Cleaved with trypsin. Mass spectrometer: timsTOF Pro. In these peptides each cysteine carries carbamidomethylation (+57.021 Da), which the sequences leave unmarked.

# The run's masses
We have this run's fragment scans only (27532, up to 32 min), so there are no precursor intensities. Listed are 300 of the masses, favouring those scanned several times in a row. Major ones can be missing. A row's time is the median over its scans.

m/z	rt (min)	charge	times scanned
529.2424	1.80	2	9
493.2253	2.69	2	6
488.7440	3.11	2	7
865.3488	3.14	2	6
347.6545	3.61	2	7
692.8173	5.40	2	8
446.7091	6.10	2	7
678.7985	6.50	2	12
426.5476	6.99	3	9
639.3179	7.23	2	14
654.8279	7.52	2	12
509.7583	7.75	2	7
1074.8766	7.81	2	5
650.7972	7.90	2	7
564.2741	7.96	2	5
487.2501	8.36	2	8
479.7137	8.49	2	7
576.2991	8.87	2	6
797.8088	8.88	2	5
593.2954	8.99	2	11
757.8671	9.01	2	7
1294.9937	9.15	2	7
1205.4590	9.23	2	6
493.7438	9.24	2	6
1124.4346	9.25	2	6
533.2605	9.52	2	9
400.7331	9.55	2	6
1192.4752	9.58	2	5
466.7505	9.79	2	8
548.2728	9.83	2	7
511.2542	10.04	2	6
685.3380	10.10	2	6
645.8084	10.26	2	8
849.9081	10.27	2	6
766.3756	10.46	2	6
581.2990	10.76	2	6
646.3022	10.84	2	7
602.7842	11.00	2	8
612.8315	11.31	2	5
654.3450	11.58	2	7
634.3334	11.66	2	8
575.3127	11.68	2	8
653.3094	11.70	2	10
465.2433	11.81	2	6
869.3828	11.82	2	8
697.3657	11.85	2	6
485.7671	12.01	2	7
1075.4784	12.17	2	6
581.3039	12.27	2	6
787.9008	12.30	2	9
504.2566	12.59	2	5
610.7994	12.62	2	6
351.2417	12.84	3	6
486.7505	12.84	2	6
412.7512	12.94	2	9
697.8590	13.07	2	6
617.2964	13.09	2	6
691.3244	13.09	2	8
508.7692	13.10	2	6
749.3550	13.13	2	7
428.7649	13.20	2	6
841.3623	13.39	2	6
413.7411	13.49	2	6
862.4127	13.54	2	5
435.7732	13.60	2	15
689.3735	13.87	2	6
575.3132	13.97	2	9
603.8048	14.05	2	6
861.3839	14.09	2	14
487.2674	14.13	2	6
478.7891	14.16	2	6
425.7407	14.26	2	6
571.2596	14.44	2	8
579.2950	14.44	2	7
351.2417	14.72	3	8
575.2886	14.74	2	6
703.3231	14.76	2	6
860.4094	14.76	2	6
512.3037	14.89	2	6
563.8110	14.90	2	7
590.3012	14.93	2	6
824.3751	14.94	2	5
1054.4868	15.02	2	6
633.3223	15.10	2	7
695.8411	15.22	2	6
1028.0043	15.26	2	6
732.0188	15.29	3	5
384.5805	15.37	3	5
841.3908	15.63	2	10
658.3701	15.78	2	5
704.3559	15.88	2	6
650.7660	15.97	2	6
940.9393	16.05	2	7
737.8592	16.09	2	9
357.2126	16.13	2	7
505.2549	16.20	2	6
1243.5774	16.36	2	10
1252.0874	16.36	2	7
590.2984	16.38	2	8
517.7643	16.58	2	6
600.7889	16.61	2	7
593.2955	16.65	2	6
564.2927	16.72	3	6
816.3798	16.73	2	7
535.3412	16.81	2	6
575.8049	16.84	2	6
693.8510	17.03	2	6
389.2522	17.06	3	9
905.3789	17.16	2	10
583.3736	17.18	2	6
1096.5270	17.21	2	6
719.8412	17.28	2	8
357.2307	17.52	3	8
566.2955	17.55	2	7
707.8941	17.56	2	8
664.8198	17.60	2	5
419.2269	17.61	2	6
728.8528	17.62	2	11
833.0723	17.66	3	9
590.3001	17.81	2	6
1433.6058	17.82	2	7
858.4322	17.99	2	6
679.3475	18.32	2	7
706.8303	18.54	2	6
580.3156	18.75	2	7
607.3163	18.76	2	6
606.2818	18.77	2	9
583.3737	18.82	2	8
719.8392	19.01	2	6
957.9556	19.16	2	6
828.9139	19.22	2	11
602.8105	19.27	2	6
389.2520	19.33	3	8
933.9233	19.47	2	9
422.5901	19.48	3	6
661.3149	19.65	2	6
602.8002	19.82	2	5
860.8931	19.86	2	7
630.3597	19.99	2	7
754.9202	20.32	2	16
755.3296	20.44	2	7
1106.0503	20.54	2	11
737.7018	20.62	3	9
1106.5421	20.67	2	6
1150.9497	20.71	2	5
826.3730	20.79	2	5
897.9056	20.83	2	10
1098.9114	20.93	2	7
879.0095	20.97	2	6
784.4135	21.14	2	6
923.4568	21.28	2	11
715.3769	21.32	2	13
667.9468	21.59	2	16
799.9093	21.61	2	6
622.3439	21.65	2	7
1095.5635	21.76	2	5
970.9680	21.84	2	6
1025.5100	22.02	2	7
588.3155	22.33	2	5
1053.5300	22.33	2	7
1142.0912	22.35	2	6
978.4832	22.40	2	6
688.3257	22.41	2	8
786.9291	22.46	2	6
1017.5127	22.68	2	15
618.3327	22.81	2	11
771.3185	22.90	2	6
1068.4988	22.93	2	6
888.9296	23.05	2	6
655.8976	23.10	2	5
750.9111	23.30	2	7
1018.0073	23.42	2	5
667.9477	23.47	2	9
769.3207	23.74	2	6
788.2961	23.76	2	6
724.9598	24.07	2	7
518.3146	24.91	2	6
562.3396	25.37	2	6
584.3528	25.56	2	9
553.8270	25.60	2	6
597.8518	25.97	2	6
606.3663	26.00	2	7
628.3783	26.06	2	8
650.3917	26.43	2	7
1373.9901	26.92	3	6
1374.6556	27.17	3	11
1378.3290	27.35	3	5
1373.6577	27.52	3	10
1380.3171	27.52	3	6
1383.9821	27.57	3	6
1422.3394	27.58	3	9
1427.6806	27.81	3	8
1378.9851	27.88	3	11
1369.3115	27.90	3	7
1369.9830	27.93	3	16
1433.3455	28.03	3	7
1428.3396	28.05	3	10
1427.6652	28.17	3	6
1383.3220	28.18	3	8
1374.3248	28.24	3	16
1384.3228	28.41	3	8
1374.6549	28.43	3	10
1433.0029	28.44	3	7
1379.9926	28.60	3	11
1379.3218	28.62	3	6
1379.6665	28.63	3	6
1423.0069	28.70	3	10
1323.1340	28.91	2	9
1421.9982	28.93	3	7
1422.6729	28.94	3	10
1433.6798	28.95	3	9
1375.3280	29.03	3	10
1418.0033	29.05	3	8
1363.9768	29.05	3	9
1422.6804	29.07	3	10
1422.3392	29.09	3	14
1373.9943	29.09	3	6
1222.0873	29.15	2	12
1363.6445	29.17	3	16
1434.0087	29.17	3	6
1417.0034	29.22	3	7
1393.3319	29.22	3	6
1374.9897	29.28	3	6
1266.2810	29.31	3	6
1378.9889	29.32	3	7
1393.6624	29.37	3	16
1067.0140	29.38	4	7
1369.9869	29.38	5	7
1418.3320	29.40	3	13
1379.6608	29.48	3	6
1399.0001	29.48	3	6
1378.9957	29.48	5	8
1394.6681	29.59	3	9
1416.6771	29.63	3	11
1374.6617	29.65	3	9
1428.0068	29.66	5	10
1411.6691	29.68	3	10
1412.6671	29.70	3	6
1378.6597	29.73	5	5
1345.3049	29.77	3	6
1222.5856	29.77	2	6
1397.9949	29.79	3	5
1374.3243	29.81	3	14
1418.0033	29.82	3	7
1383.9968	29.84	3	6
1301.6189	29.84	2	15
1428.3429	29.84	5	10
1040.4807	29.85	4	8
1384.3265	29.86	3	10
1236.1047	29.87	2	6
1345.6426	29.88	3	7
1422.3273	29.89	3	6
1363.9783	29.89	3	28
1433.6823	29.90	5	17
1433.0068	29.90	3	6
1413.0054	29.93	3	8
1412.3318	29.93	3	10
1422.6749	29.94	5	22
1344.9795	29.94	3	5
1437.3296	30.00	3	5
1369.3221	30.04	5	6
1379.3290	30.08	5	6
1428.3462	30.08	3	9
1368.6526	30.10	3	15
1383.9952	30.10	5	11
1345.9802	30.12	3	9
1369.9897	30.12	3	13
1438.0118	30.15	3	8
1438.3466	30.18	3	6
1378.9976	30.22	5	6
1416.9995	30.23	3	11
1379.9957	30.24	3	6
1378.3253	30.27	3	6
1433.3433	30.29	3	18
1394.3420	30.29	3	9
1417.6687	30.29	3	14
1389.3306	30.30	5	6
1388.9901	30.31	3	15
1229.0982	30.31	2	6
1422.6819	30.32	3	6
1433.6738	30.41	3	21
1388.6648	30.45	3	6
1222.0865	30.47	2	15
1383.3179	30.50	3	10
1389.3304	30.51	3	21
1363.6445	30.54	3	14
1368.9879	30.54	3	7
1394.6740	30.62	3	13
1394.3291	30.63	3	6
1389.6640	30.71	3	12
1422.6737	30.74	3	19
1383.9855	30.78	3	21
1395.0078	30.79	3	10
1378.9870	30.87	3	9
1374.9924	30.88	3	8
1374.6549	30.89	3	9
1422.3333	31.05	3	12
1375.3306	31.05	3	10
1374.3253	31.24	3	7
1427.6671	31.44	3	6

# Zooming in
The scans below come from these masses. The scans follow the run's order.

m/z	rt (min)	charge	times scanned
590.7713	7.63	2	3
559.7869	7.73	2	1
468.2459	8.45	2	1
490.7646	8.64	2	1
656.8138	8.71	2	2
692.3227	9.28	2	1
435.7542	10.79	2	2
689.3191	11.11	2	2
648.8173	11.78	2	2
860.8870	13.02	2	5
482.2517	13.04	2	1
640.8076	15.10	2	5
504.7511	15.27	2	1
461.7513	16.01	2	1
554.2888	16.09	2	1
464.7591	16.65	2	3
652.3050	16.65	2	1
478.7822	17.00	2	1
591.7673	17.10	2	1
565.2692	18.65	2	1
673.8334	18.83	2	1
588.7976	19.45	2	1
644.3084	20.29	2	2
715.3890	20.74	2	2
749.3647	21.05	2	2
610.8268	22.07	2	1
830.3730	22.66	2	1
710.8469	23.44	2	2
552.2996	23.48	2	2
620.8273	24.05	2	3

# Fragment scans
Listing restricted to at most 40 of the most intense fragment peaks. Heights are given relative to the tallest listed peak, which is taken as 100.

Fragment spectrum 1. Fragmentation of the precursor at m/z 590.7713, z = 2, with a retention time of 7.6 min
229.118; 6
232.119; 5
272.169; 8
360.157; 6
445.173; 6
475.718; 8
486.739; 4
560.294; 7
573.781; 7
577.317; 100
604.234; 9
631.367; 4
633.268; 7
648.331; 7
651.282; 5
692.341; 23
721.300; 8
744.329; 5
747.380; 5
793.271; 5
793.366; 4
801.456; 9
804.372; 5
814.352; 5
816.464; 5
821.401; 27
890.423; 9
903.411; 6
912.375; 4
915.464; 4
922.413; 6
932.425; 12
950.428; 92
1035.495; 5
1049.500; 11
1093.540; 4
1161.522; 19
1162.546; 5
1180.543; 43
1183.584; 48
Putative IDs:
  MVEEDPAHPR, near certain, 99%
Ion assignments: 577.317 [y5]; 950.428 [y8]; 1180.543 [precursor]; 821.401 [y7]; 692.341 [y6]; 932.425 [y8-H2O]; 1049.500 [y9]; 604.234 [b5]; 475.718 [y8^2]; 272.169 [y2]; 560.294 [y5-NH3]; 229.118 [internal VE]; 360.157 [b3]; 804.372 [y7-NH3]

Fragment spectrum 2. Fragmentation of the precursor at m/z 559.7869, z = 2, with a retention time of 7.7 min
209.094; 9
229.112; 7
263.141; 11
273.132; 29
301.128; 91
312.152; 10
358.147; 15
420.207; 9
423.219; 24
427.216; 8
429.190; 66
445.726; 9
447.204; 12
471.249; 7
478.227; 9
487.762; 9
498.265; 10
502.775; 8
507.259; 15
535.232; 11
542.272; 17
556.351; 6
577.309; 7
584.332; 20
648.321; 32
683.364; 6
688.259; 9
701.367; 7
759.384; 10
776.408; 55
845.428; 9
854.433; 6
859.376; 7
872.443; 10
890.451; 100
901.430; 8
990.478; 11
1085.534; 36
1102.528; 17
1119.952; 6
Putative IDs:
  DINKLDESGK, near certain, 99%
Ion assignments: 890.451 [y8]; 776.408 [y7]; 648.321 [y6]; 584.332 [b5]; 535.232 [y5]; 759.384 [y7-NH3]; 872.443 [y8-H2O]; 420.207 [y4]; 445.726 [y8^2]; 478.227 [b9-NH3^2]; 471.249 [b4]; 229.112 [b2]

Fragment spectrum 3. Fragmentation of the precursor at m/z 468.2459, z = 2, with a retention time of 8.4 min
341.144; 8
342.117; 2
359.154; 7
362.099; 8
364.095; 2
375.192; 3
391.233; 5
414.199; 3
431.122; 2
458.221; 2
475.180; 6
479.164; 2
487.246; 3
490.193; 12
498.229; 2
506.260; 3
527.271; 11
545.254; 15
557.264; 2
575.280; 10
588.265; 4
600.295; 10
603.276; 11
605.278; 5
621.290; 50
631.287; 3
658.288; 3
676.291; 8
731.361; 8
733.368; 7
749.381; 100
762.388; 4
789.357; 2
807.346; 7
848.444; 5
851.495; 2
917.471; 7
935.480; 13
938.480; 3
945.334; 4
Putative IDs:
  SVKDDMLK, near certain, 99%
Ion assignments: 749.381 [y6]; 621.290 [y5]; 545.254 [b5]; 935.480 [precursor]; 490.193 [internal KDDM]; 603.276 [y5-H2O]; 731.361 [y6-H2O]; 362.099 [internal DDM]; 676.291 [b6]; 359.154 [internal KDD]; 475.180 [internal DDML]; 391.233 [y3]; 848.444 [y7]; 506.260 [y4]; 658.288 [b6-H2O]; 375.192 [y6^2]; 458.221 [internal VKDD]

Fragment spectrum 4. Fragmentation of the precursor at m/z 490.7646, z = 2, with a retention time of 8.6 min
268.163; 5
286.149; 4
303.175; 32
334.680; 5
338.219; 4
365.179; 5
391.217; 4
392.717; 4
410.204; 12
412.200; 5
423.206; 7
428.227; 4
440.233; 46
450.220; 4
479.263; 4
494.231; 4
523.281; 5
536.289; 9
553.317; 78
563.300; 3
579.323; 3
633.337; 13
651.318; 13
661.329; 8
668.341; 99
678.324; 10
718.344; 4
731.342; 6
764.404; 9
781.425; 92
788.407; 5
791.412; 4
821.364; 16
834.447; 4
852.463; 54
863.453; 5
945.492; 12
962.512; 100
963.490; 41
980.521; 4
Putative IDs:
  QALDLHGAR, near certain, 99%
Ion assignments: 668.341 [y6]; 781.425 [y7]; 553.317 [y5]; 852.463 [y8]; 440.233 [y4]; 303.175 [y3]; 651.318 [y6-NH3]; 410.204 [b4-H2O]; 764.404 [y7-NH3]; 536.289 [y5-NH3]; 661.329 [b6-NH3]; 423.206 [y4-NH3]; 523.281 [b5-H2O]; 788.407 [b8-H2O]; 391.217 [y7^2]; 286.149 [y3-NH3]; 718.344 [b7-NH3]; 980.521 [precursor]; 834.447 [y8-H2O]

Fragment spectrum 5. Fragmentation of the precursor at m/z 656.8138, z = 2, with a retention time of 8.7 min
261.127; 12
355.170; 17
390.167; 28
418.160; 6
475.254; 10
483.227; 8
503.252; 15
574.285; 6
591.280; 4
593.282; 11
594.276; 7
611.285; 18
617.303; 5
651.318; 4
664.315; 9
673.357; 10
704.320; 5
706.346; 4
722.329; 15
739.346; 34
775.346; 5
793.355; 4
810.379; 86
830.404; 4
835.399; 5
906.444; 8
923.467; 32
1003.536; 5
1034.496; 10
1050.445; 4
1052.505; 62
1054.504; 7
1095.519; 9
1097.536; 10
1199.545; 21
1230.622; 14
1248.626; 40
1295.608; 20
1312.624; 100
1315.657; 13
Putative IDs:
  LM[+15.9949]EIAQQQHAQ, near certain, 99%
Ion assignments: 1312.624 [precursor]; 810.379 [y7]; 1052.505 [y9]; 739.346 [y6]; 923.467 [y8]; 390.167 [b3]; 1199.545 [y10]; 611.285 [y5]; 355.170 [y3]; 503.252 [b4]; 261.127 [b2]; 1034.496 [y9-H2O]; 475.254 [a4]; 1095.519 [b9]; 483.227 [y4]; 906.444 [y8-NH3]; 574.285 [b5]; 793.355 [y7-NH3]; 830.404 [b7]

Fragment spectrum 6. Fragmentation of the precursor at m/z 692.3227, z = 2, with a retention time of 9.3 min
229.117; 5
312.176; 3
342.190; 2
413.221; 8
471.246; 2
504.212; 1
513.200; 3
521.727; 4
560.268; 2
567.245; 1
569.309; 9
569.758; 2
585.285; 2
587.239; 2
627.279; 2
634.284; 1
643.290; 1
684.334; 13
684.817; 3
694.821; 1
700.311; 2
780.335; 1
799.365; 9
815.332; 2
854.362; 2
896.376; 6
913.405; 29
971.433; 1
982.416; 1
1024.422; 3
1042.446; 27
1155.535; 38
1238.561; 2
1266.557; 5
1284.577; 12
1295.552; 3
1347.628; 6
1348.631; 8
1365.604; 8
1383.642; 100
Putative IDs:
  VEIENDDGVTHR, near certain, 99%
Ion assignments: 1383.642 [precursor]; 1155.535 [y10]; 913.405 [y8]; 1042.446 [y9]; 684.334 [y6]; 1284.577 [y11]; 799.365 [y7]; 569.309 [y5]; 413.221 [y3]; 896.376 [y8-NH3]; 229.117 [b2]; 1266.557 [y11-H2O]; 521.727 [y9^2]; 312.176 [y2]; 815.332 [b7]; 569.758 [y10-NH3^2]; 700.311 [b6]; 471.246 [b4]; 585.285 [b5]; 634.284 [y11-NH3^2]; 971.433 [b9]

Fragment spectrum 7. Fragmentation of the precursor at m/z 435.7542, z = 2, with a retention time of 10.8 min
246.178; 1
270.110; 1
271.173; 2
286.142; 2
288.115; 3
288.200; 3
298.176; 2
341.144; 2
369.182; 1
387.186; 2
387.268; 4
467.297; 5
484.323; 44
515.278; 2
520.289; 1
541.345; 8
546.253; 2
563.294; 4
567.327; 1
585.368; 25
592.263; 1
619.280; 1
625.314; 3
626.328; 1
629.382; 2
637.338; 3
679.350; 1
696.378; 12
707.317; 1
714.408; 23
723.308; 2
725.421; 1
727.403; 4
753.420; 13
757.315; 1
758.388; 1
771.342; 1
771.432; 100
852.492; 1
Putative IDs:
  VGETPVIR, near certain, 99%
Ion assignments: 771.432 [y7]; 484.323 [y4]; 585.368 [y5]; 714.408 [y6]; 753.420 [y7-H2O]; 696.378 [b7]; 467.297 [y4-NH3]; 387.268 [y3]; 288.200 [y2]; 288.115 [internal GET]; 286.142 [b3]; 298.176 [internal TPV]; 387.186 [b4]; 271.173 [y2-NH3]; 369.182 [b4-H2O]

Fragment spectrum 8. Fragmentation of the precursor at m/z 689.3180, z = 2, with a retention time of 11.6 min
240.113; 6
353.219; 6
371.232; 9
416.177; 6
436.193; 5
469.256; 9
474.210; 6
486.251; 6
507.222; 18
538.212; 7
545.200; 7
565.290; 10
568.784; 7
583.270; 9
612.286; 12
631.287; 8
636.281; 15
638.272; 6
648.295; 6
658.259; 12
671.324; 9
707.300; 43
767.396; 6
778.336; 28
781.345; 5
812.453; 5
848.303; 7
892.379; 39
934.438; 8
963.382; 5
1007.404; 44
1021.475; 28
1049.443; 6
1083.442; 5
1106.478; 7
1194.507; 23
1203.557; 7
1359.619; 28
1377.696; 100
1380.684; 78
Putative IDs:
  ALSVDNAAEACEK, near certain, 99%
Ion assignments: 1007.404 [y9]; 707.300 [y6]; 892.379 [y8]; 778.336 [y7]; 507.222 [y4]; 671.324 [b7]; 371.232 [b4]; 583.270 [b6-NH3]; 1106.478 [y10]; 353.219 [b4-H2O]; 416.177 [internal SVDN]; 486.251 [b5]; 436.193 [y3]

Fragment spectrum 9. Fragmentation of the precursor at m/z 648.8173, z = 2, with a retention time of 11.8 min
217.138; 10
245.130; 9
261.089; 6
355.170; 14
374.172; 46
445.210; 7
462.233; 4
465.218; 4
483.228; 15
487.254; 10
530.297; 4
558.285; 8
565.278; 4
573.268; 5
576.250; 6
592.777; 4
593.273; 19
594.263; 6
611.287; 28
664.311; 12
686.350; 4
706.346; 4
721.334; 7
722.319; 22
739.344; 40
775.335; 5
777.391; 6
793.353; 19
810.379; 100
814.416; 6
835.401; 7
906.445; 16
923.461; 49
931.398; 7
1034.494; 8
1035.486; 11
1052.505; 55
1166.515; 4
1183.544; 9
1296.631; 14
Against scan 5, this peptide measures about 15.99 Da lighter. Recurring here: scan 5's y3, y4, y5, y6, y7, y8 and y9. Moved by the same mass: scan 5's b2 to 245.130, b3 to 374.172, b4 to 487.254, y10 to 1183.544.
Putative IDs:
  LMEIAQQQHAQ, near certain, 99%
Ion assignments: 810.379 [y7]; 1052.505 [y9]; 923.461 [y8]; 374.172 [b3]; 739.344 [y6]; 611.287 [y5]; 722.319 [y6-NH3]; 793.353 [y7-NH3]; 906.445 [y8-NH3]; 483.228 [y4]; 355.170 [y3]; 1296.631 [precursor]; 1035.486 [y9-NH3]; 217.138 [a2]; 487.254 [b4]; 1183.544 [y10]; 245.130 [b2]; 1034.494 [y9-H2O]; 445.210 [internal MEIA]; 594.263 [y5-NH3]; 261.089 [internal ME]; 465.218 [y4-H2O]; 686.350 [b6]; 1166.515 [y10-NH3]; 462.233 [y8^2]

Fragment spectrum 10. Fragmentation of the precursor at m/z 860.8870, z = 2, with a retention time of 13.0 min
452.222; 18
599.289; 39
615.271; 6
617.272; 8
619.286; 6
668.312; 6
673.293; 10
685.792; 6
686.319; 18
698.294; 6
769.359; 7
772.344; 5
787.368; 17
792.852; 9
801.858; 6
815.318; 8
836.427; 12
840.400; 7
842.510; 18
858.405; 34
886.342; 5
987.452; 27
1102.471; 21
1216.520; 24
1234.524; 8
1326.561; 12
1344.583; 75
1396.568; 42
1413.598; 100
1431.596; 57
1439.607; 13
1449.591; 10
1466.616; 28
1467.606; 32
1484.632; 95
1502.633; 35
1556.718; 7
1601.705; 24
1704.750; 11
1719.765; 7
Putative IDs:
  HSQVFSTAEDNQSAVT, near certain, 99%
Ion assignments: 1413.598 [b13-H2O]; 1484.632 [b14-H2O]; 1344.583 [b12]; 1431.596 [b13]; 599.289 [b5]; 1502.633 [b14]; 858.405 [b8]; 987.452 [b9]; 1216.520 [b11]; 1601.705 [b15]; 1102.471 [b10]; 452.222 [b4]; 686.319 [b6]; 787.368 [b7]; 1326.561 [b12-H2O]; 792.852 [b15-NH3^2]; 769.359 [b7-H2O]; 840.400 [b8-H2O]; 668.312 [b6-H2O]

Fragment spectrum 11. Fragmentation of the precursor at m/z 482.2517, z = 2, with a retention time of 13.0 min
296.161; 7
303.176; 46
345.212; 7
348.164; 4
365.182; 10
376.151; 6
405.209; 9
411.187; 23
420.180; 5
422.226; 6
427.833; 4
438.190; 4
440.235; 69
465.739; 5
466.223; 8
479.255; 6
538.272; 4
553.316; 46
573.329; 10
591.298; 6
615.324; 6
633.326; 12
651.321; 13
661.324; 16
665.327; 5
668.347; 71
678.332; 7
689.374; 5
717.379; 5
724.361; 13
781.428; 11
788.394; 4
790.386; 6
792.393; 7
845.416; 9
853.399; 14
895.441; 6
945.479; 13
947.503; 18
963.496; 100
Against scan 4, the neutral mass is about 17.03 Da lighter. Recurring here: that scan's y3, y4, y5, y6 and y7.
Putative IDs:
  [-17.0265]-QALDLHGAR, near certain, 99%
Ion assignments: 963.496 [precursor]; 668.347 [y6]; 440.235 [y4]; 553.316 [y5]; 303.176 [y3]; 411.187 [b4]; 661.324 [b6]; 651.321 [y6-NH3]; 781.428 [y7]; 296.161 [b3]; 422.226 [y4-H2O]

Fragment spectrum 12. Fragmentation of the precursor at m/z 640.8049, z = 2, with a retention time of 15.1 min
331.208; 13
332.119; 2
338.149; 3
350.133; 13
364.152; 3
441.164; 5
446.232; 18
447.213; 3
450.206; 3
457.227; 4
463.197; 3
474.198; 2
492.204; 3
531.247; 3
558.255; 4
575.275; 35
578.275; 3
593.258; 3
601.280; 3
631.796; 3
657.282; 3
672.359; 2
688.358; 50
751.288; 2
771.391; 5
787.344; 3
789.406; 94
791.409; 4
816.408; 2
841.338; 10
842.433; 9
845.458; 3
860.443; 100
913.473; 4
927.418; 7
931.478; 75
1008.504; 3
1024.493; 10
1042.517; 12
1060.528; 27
Putative IDs:
  GYEAATLEDVGR, near certain, 99%
Ion assignments: 860.443 [y8]; 789.406 [y7]; 931.478 [y9]; 688.358 [y6]; 575.275 [y5]; 1060.528 [y10]; 446.232 [y4]; 331.208 [y3]; 350.133 [b3]; 1042.517 [y10-H2O]; 842.433 [y8-H2O]; 771.391 [y7-H2O]; 913.473 [y9-H2O]; 558.255 [y5-NH3]; 457.227 [internal LEDV]; 593.258 [b6]; 631.796 [precursor-H2O^2]; 492.204 [b5]; 474.198 [b5-H2O]; 332.119 [b3-H2O]

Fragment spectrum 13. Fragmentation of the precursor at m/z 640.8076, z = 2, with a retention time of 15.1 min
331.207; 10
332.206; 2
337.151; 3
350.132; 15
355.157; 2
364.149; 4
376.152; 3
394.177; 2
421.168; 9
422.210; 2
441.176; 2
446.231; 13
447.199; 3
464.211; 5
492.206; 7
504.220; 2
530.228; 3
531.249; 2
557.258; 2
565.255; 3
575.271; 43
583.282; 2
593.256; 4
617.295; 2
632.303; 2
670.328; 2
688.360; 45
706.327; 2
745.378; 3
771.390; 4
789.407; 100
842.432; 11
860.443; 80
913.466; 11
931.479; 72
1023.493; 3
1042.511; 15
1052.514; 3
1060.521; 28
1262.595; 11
The same precursor as scan 12 and at about the same time. The peaks in common include that scan's y3, y4, y5, y6, y7, y8, y9 and y10.
Putative IDs:
  GYEAATLEDVGR, near certain, 99%
Ion assignments: 789.407 [y7]; 860.443 [y8]; 931.479 [y9]; 688.360 [y6]; 575.271 [y5]; 1060.521 [y10]; 350.132 [b3]; 1042.511 [y10-H2O]; 446.231 [y4]; 913.466 [y9-H2O]; 842.432 [y8-H2O]; 331.207 [y3]; 421.168 [b4]; 492.206 [b5]; 464.211 [a5]; 593.256 [b6]; 364.149 [internal YEA]; 771.390 [y7-H2O]; 565.255 [a6]; 706.327 [b7]; 557.258 [y5-H2O]; 422.210 [y8-NH3^2]

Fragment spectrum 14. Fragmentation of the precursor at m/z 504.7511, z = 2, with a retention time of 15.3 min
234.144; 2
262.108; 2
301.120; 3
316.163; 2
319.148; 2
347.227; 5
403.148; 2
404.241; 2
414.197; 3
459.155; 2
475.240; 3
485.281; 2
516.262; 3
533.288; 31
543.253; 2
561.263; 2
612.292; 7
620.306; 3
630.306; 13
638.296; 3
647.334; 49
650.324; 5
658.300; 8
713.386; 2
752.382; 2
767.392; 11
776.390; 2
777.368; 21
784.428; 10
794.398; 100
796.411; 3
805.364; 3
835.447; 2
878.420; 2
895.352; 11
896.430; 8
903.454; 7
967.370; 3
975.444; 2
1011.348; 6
Putative IDs:
  DVFNGELSK, near certain, 99%
Ion assignments: 794.398 [y7]; 647.334 [y6]; 533.288 [y5]; 777.368 [y7-NH3]; 630.306 [y6-NH3]; 347.227 [y3]; 414.197 [internal NGEL]; 516.262 [y5-NH3]; 776.390 [y7-H2O]; 234.144 [y2]

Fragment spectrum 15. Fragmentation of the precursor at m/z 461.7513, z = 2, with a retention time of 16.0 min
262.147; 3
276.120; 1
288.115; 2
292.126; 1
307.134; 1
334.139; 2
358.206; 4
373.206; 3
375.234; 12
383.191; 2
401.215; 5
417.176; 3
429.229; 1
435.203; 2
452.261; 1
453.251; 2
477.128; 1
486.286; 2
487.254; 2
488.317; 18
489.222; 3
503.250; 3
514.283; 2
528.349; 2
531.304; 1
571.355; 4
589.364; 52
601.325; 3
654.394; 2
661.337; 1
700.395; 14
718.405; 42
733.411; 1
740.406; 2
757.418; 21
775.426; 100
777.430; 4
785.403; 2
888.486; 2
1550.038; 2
Putative IDs:
  FGETLLSR, near certain, 99%
Ion assignments: 775.426 [y7]; 589.364 [y5]; 718.405 [y6]; 757.418 [y7-H2O]; 488.317 [y4]; 700.395 [y6-H2O]; 375.234 [y3]; 358.206 [y3-NH3]; 571.355 [y5-H2O]; 262.147 [y2]; 417.176 [b4-H2O]; 288.115 [internal GET]; 334.139 [b3]

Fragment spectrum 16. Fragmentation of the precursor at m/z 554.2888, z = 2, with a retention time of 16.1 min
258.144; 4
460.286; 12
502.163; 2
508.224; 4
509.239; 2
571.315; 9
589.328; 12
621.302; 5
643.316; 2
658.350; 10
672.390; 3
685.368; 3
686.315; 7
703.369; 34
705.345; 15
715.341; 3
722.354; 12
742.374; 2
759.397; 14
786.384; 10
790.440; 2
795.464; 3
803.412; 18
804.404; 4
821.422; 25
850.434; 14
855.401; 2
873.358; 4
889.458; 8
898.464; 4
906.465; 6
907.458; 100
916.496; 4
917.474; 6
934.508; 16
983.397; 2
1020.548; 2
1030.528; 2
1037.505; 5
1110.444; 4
Putative IDs:
  SLGFNEATIR, near certain, 99%
Ion assignments: 907.458 [y8]; 703.369 [y6]; 850.434 [y7]; 460.286 [y4]; 589.328 [y5]; 571.315 [y5-H2O]; 889.458 [y8-H2O]; 258.144 [b3]; 685.368 [y6-H2O]; 1020.548 [y9]

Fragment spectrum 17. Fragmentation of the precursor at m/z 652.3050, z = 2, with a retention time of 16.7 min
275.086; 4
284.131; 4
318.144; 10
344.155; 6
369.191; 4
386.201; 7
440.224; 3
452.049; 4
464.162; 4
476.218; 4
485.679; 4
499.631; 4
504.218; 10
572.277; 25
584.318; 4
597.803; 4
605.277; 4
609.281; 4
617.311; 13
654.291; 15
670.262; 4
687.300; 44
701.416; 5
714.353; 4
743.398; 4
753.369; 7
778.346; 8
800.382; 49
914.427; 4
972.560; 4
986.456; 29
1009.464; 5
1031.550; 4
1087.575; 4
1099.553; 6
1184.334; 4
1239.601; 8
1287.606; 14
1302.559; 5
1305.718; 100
Putative IDs:
  GM[+15.9949]LWIDGEPNR, near certain, 99%
Ion assignments: 800.382 [y7]; 687.300 [y6]; 986.456 [y8]; 572.277 [y5]; 617.311 [b5]; 504.218 [b4]; 318.144 [b3]; 1099.553 [y9]; 344.155 [y6^2]; 369.191 [y3-NH3]; 670.262 [y6-NH3]; 440.224 [b4-CH4SO]

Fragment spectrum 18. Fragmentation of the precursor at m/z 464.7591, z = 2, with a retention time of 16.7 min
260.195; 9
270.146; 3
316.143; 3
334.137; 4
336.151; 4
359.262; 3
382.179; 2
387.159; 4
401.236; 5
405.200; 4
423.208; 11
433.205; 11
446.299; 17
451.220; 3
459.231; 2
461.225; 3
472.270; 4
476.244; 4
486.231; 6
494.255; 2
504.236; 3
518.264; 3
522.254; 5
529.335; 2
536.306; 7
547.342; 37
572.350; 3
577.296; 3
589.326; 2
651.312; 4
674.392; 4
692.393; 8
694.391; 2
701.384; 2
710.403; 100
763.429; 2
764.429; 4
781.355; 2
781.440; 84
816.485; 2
Putative IDs:
  FAYTSVLK, near certain, 99%
Ion assignments: 710.403 [y6]; 781.440 [y7]; 547.342 [y5]; 446.299 [y4]; 260.195 [y2]; 692.393 [y6-H2O]; 401.236 [internal TSVL]; 651.312 [b6-H2O]; 336.151 [internal AYT]; 359.262 [y3]; 529.335 [y5-H2O]; 763.429 [y7-H2O]

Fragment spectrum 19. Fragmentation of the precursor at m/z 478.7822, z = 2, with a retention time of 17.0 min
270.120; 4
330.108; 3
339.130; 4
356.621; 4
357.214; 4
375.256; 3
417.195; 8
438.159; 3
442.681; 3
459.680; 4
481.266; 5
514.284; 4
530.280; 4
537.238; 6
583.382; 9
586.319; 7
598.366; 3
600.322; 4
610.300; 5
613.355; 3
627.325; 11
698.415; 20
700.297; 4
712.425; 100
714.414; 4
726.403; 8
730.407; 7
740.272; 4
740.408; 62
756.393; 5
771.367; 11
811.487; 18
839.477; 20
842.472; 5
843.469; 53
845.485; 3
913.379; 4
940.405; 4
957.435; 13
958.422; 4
Putative IDs:
  LMERPIVV, near certain, 99%
Ion assignments: 712.425 [y6]; 740.408 [b6]; 843.469 [y7]; 839.477 [b7]; 627.325 [b5]; 583.382 [y5]; 610.300 [b5-NH3]; 530.280 [b4]

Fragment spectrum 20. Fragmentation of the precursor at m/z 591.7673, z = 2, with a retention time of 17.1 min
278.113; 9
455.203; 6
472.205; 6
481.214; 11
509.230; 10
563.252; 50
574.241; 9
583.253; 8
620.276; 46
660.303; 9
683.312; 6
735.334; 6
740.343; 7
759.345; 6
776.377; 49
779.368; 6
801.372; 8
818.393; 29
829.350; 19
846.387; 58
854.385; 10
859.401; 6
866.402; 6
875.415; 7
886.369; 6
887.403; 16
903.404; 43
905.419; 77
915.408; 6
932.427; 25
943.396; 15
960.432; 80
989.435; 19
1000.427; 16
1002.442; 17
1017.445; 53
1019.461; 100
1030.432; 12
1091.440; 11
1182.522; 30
Putative IDs:
  YNERPWGGGF, near certain, 99%
Ion assignments: 1019.461 [y9]; 960.432 [b8]; 905.419 [y8]; 846.387 [b6]; 1017.445 [b9]; 563.252 [b4]; 776.377 [y7]; 620.276 [y6]; 903.404 [b7]; 1182.522 [precursor]; 818.393 [a6]; 932.427 [a8]; 829.350 [b6-NH3]; 1002.442 [y9-NH3]; 887.403 [y8-H2O]; 1000.427 [b9-NH3]; 943.396 [b8-NH3]; 509.230 [b9^2]; 278.113 [b2]; 660.303 [b5]; 583.253 [precursor-NH3^2]; 759.345 [y7-NH3]; 886.369 [b7-NH3]; 472.205 [b8-NH3^2]; 455.203 [internal PWGGG]

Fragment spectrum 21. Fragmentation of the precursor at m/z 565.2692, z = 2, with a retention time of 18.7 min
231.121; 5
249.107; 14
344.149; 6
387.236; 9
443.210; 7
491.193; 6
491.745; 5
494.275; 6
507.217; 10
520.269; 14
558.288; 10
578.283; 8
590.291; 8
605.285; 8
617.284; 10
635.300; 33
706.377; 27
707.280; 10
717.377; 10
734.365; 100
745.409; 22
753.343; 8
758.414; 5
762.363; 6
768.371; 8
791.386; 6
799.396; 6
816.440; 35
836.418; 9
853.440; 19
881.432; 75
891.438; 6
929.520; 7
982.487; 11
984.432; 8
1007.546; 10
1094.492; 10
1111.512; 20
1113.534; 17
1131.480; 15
Putative IDs:
  KYIDDVFTE, near certain, 99%
Ion assignments: 734.365 [b6]; 881.432 [b7]; 635.300 [b5]; 706.377 [a6]; 853.440 [a7]; 520.269 [b4]; 249.107 [y2]; 982.487 [b8]; 617.284 [b5-H2O]; 707.280 [y6-H2O]; 387.236 [b3-H2O]; 443.210 [internal IDDV]; 491.745 [b8^2]

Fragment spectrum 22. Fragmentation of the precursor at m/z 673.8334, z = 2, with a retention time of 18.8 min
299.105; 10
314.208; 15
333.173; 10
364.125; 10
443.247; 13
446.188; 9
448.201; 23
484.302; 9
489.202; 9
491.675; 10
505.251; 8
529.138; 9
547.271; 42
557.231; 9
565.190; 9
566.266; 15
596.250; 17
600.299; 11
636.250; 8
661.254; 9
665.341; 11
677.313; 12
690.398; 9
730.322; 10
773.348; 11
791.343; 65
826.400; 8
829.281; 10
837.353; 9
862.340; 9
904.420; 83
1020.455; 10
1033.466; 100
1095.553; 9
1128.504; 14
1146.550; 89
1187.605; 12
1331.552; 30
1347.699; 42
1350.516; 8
Putative IDs:
  SIIEIDEVDGEK, near certain, 99%
Ion assignments: 1033.466 [y9]; 1146.550 [y10]; 904.420 [y8]; 791.343 [y7]; 547.271 [y5]; 448.201 [y4]; 314.208 [b3]; 443.247 [b4]; 333.173 [y3]

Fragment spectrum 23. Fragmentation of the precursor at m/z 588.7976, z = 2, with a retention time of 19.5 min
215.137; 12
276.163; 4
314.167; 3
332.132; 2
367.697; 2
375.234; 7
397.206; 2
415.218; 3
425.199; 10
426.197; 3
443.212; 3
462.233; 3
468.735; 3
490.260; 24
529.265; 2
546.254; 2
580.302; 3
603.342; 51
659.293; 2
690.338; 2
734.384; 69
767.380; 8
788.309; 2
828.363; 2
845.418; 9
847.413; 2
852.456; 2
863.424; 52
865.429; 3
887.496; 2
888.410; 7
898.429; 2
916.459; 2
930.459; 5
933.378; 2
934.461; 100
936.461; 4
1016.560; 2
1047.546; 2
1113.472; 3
Putative IDs:
  EIAEMLDVTR, near certain, 99%
Ion assignments: 934.461 [y8]; 734.384 [y6]; 863.424 [y7]; 603.342 [y5]; 490.260 [y4]; 215.137 [a2]; 425.199 [b4-H2O]; 845.418 [y7-H2O]; 375.234 [y3]; 276.163 [y2]; 314.167 [b3]; 443.212 [b4]; 415.218 [a4]; 367.697 [y6^2]; 1047.546 [y9]; 916.459 [y8-H2O]

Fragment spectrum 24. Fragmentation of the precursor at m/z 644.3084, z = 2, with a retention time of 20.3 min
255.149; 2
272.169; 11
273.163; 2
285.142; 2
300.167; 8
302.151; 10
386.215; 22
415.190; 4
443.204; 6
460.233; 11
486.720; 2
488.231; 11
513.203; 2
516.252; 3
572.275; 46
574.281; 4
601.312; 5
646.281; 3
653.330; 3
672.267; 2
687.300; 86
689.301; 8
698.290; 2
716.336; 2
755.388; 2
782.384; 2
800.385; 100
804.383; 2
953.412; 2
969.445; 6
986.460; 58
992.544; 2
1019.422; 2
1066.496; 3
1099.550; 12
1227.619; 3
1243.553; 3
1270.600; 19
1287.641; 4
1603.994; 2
Against scan 17, this peptide measures about 15.99 Da lighter. Shared peaks include scan 17's y5, y6, y7, y8 and y9. Moved by the same mass: scan 17's b3 to 302.151, b4 to 488.231, b5 to 601.312.
Putative IDs:
  GMLWIDGEPNR, near certain, 98%
Ion assignments: 800.385 [y7]; 687.300 [y6]; 986.460 [y8]; 572.275 [y5]; 386.215 [y3]; 1099.550 [y9]; 460.233 [a4]; 488.231 [b4]; 302.151 [b3]; 300.167 [internal LW]; 969.445 [y8-NH3]; 601.312 [b5]; 716.336 [b6]

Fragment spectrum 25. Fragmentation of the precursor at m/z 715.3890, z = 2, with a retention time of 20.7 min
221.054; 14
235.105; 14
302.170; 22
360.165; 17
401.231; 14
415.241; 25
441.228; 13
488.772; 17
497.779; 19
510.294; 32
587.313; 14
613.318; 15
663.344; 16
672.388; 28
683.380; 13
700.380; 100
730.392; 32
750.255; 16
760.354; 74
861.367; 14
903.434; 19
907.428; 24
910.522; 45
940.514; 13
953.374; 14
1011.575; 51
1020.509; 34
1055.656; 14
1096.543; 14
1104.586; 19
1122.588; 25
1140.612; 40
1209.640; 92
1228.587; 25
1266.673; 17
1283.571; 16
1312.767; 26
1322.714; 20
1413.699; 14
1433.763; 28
Putative IDs:
  LSEKELPLTESLA, very likely, 85%
Ion assignments: 700.380 [b6]; 1209.640 [b11-H2O]; 1011.575 [b9]; 910.522 [b8]; 1140.612 [b10]; 730.392 [y7]; 672.388 [a6]; 1122.588 [b10-H2O]; 302.170 [a3]; 1322.714 [b12-H2O]; 497.779 [b9-NH3^2]; 587.313 [b5]; 441.228 [b4-NH3]

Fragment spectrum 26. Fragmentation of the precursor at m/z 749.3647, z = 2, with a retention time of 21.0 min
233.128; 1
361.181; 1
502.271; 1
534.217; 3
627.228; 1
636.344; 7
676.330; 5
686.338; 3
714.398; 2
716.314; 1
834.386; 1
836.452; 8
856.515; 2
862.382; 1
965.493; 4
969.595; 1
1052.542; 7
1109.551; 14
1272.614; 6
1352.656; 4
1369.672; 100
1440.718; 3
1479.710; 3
Putative IDs:
  GAPYGSESLFNSLR, near certain, 99%
Ion assignments: 1369.672 [y12]; 1109.551 [y10]; 836.452 [y7]; 1052.542 [y9]; 636.344 [y5]; 1272.614 [y11]; 676.330 [y12-H2O^2]; 1352.656 [y12-NH3]; 965.493 [y8]; 1440.718 [y13]; 534.217 [internal PYGSE]; 862.382 [b9]

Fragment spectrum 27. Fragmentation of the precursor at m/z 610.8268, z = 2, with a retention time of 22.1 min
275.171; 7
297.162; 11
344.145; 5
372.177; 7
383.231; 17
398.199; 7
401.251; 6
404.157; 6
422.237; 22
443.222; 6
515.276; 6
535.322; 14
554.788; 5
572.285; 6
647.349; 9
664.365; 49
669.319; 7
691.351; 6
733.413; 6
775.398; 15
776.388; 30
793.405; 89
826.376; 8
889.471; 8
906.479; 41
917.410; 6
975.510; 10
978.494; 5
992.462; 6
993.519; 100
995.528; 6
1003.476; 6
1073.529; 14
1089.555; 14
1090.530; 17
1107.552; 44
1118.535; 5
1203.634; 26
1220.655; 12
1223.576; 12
Putative IDs:
  LNSLEELFQK, near certain, 99%
Ion assignments: 993.519 [y8]; 793.405 [y6]; 664.365 [y5]; 1107.552 [y9]; 906.479 [y7]; 776.388 [y6-NH3]; 422.237 [y3]; 1090.530 [y9-NH3]; 775.398 [y6-H2O]; 1089.555 [y9-H2O]; 535.322 [y4]; 975.510 [y8-H2O]; 889.471 [y7-NH3]; 275.171 [y2]; 372.177 [internal LEE]

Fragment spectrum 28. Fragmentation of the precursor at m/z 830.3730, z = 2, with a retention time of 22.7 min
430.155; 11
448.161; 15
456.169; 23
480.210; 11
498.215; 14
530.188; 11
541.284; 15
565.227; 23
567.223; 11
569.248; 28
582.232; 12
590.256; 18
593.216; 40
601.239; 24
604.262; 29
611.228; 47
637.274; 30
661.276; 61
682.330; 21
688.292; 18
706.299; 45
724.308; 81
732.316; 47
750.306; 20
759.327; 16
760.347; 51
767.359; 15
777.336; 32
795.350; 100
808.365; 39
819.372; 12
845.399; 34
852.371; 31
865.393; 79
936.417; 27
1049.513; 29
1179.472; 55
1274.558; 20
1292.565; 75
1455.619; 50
Putative IDs:
  SADSSYLAGPDDIYVS, near certain, 99%
Ion assignments: 795.350 [b8]; 724.308 [b7]; 865.393 [y8]; 1292.565 [b13]; 1179.472 [b12]; 1455.619 [b14]; 611.228 [b6]; 706.299 [b7-H2O]; 593.216 [b6-H2O]; 808.365 [y7]; 777.336 [b8-H2O]; 852.371 [b9]; 1049.513 [y10]; 604.262 [internal PDDIY]; 936.417 [y9]; 1274.558 [b13-H2O]; 448.161 [b5]; 430.155 [b5-H2O]

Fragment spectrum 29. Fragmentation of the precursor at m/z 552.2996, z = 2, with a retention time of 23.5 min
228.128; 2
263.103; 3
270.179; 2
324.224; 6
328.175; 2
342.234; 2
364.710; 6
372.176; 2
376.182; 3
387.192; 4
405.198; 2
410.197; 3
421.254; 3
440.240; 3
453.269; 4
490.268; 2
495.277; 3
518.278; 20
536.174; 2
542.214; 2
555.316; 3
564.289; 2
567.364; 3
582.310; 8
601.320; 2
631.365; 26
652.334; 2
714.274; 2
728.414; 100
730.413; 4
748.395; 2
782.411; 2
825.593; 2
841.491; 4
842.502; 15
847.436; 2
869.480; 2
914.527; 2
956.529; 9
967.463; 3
Putative IDs:
  FDLPLLEEK, near certain, 99%
Ion assignments: 728.414 [y6]; 631.365 [y5]; 518.278 [y4]; 956.529 [y8]; 582.310 [internal PLLEE]; 324.224 [internal LPL]; 364.710 [y6^2]; 841.491 [y7]; 453.269 [internal PLLE]; 387.192 [y3-H2O]; 263.103 [b2]; 421.254 [y7^2]; 376.182 [b3]; 405.198 [y3]; 372.176 [internal LEE]

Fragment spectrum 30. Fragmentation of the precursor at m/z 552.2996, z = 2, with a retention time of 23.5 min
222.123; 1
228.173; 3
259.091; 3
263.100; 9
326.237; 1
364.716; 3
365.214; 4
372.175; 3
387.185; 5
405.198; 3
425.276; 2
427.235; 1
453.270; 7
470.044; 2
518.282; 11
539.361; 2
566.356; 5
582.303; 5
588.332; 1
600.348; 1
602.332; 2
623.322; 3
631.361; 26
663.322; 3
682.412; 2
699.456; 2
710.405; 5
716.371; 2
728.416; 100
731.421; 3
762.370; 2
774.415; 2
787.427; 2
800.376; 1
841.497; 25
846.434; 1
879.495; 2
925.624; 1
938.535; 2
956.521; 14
The same precursor as scan 29 and at about the same time. Shared peaks include that scan's b2, y3, y4, y5, y6, y6^2, y7 and y8.
Putative IDs:
  FDLPLLEEK, near certain, 99%
Ion assignments: 728.416 [y6]; 631.361 [y5]; 841.497 [y7]; 956.521 [y8]; 518.282 [y4]; 263.100 [b2]; 453.270 [internal PLLE]; 710.405 [y6-H2O]; 387.185 [y3-H2O]; 364.716 [y6^2]; 405.198 [y3]; 372.175 [internal LEE]; 259.091 [internal EE]; 938.535 [y8-H2O]

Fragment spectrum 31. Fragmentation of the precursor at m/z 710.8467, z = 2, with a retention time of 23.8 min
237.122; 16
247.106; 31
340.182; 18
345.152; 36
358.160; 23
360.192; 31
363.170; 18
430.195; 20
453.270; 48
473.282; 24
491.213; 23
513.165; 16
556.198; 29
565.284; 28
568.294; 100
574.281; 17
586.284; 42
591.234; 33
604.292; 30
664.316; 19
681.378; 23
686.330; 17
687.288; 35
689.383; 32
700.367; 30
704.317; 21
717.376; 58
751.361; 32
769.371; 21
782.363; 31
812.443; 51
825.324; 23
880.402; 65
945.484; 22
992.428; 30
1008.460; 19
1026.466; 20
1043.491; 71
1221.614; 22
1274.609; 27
Putative IDs:
  YTLPELLDNSQQ, near certain, 99%
Ion assignments: 568.294 [internal PELLD]; 1043.491 [y9]; 717.376 [b6]; 812.443 [b7-H2O]; 453.270 [internal LPEL]; 586.284 [b5-H2O]; 687.288 [y6-NH3]; 591.234 [y5]; 689.383 [a6]; 247.106 [b2-H2O]; 360.192 [b3-H2O]; 604.292 [b5]; 1274.609 [b11]; 945.484 [b8]; 704.317 [y6]; 1026.466 [y9-NH3]; 340.182 [internal LPE]; 237.122 [a2]

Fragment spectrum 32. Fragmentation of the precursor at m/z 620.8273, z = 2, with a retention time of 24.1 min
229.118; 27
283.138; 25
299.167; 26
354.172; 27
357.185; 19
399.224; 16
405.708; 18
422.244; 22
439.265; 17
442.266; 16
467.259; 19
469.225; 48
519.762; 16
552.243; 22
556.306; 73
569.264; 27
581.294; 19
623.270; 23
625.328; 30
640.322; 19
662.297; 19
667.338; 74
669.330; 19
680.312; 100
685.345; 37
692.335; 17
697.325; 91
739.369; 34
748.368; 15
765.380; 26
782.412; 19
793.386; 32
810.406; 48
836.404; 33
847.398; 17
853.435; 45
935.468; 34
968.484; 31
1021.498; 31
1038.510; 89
Putative IDs:
  DLLGATNPANALA, near certain, 99%
Ion assignments: 1038.510 [b11]; 667.338 [b7-H2O]; 556.306 [y6]; 853.435 [b9]; 685.345 [b7]; 836.404 [b9-NH3]; 1021.498 [b11-NH3]; 229.118 [b2]; 765.380 [b8-NH3]; 283.138 [internal NPA]; 467.259 [internal PANAL]; 782.412 [b8]; 399.224 [b4]

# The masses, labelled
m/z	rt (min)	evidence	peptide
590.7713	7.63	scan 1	MVEEDPAHPR
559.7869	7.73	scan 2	DINKLDESGK
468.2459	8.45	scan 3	SVKDDMLK
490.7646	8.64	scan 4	QALDLHGAR
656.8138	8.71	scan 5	LM[+15.9949]EIAQQQHAQ
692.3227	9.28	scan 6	VEIENDDGVTHR
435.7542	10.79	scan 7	VGETPVIR
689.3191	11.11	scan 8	ALSVDNAAEACEK
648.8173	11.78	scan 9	LMEIAQQQHAQ
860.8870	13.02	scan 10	HSQVFSTAEDNQSAVT
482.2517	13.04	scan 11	[-17.0265]-QALDLHGAR
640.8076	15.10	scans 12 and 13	GYEAATLEDVGR
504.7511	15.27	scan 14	DVFNGELSK
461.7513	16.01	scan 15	FGETLLSR
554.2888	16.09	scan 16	SLGFNEATIR
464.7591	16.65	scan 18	FAYTSVLK
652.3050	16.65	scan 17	GM[+15.9949]LWIDGEPNR
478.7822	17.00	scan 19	LMERPIVV
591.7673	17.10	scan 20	YNERPWGGGF
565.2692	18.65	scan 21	KYIDDVFTE
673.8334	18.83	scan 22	SIIEIDEVDGEK
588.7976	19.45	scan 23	EIAEMLDVTR
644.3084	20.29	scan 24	GMLWIDGEPNR
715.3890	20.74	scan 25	LSEKELPLTESLA
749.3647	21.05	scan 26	GAPYGSESLFNSLR
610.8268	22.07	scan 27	LNSLEELFQK
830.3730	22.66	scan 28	SADSSYLAGPDDIYVS
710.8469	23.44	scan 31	YTLPELLDNSQQ
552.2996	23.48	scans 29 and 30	FDLPLLEEK
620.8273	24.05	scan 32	DLLGATNPANALA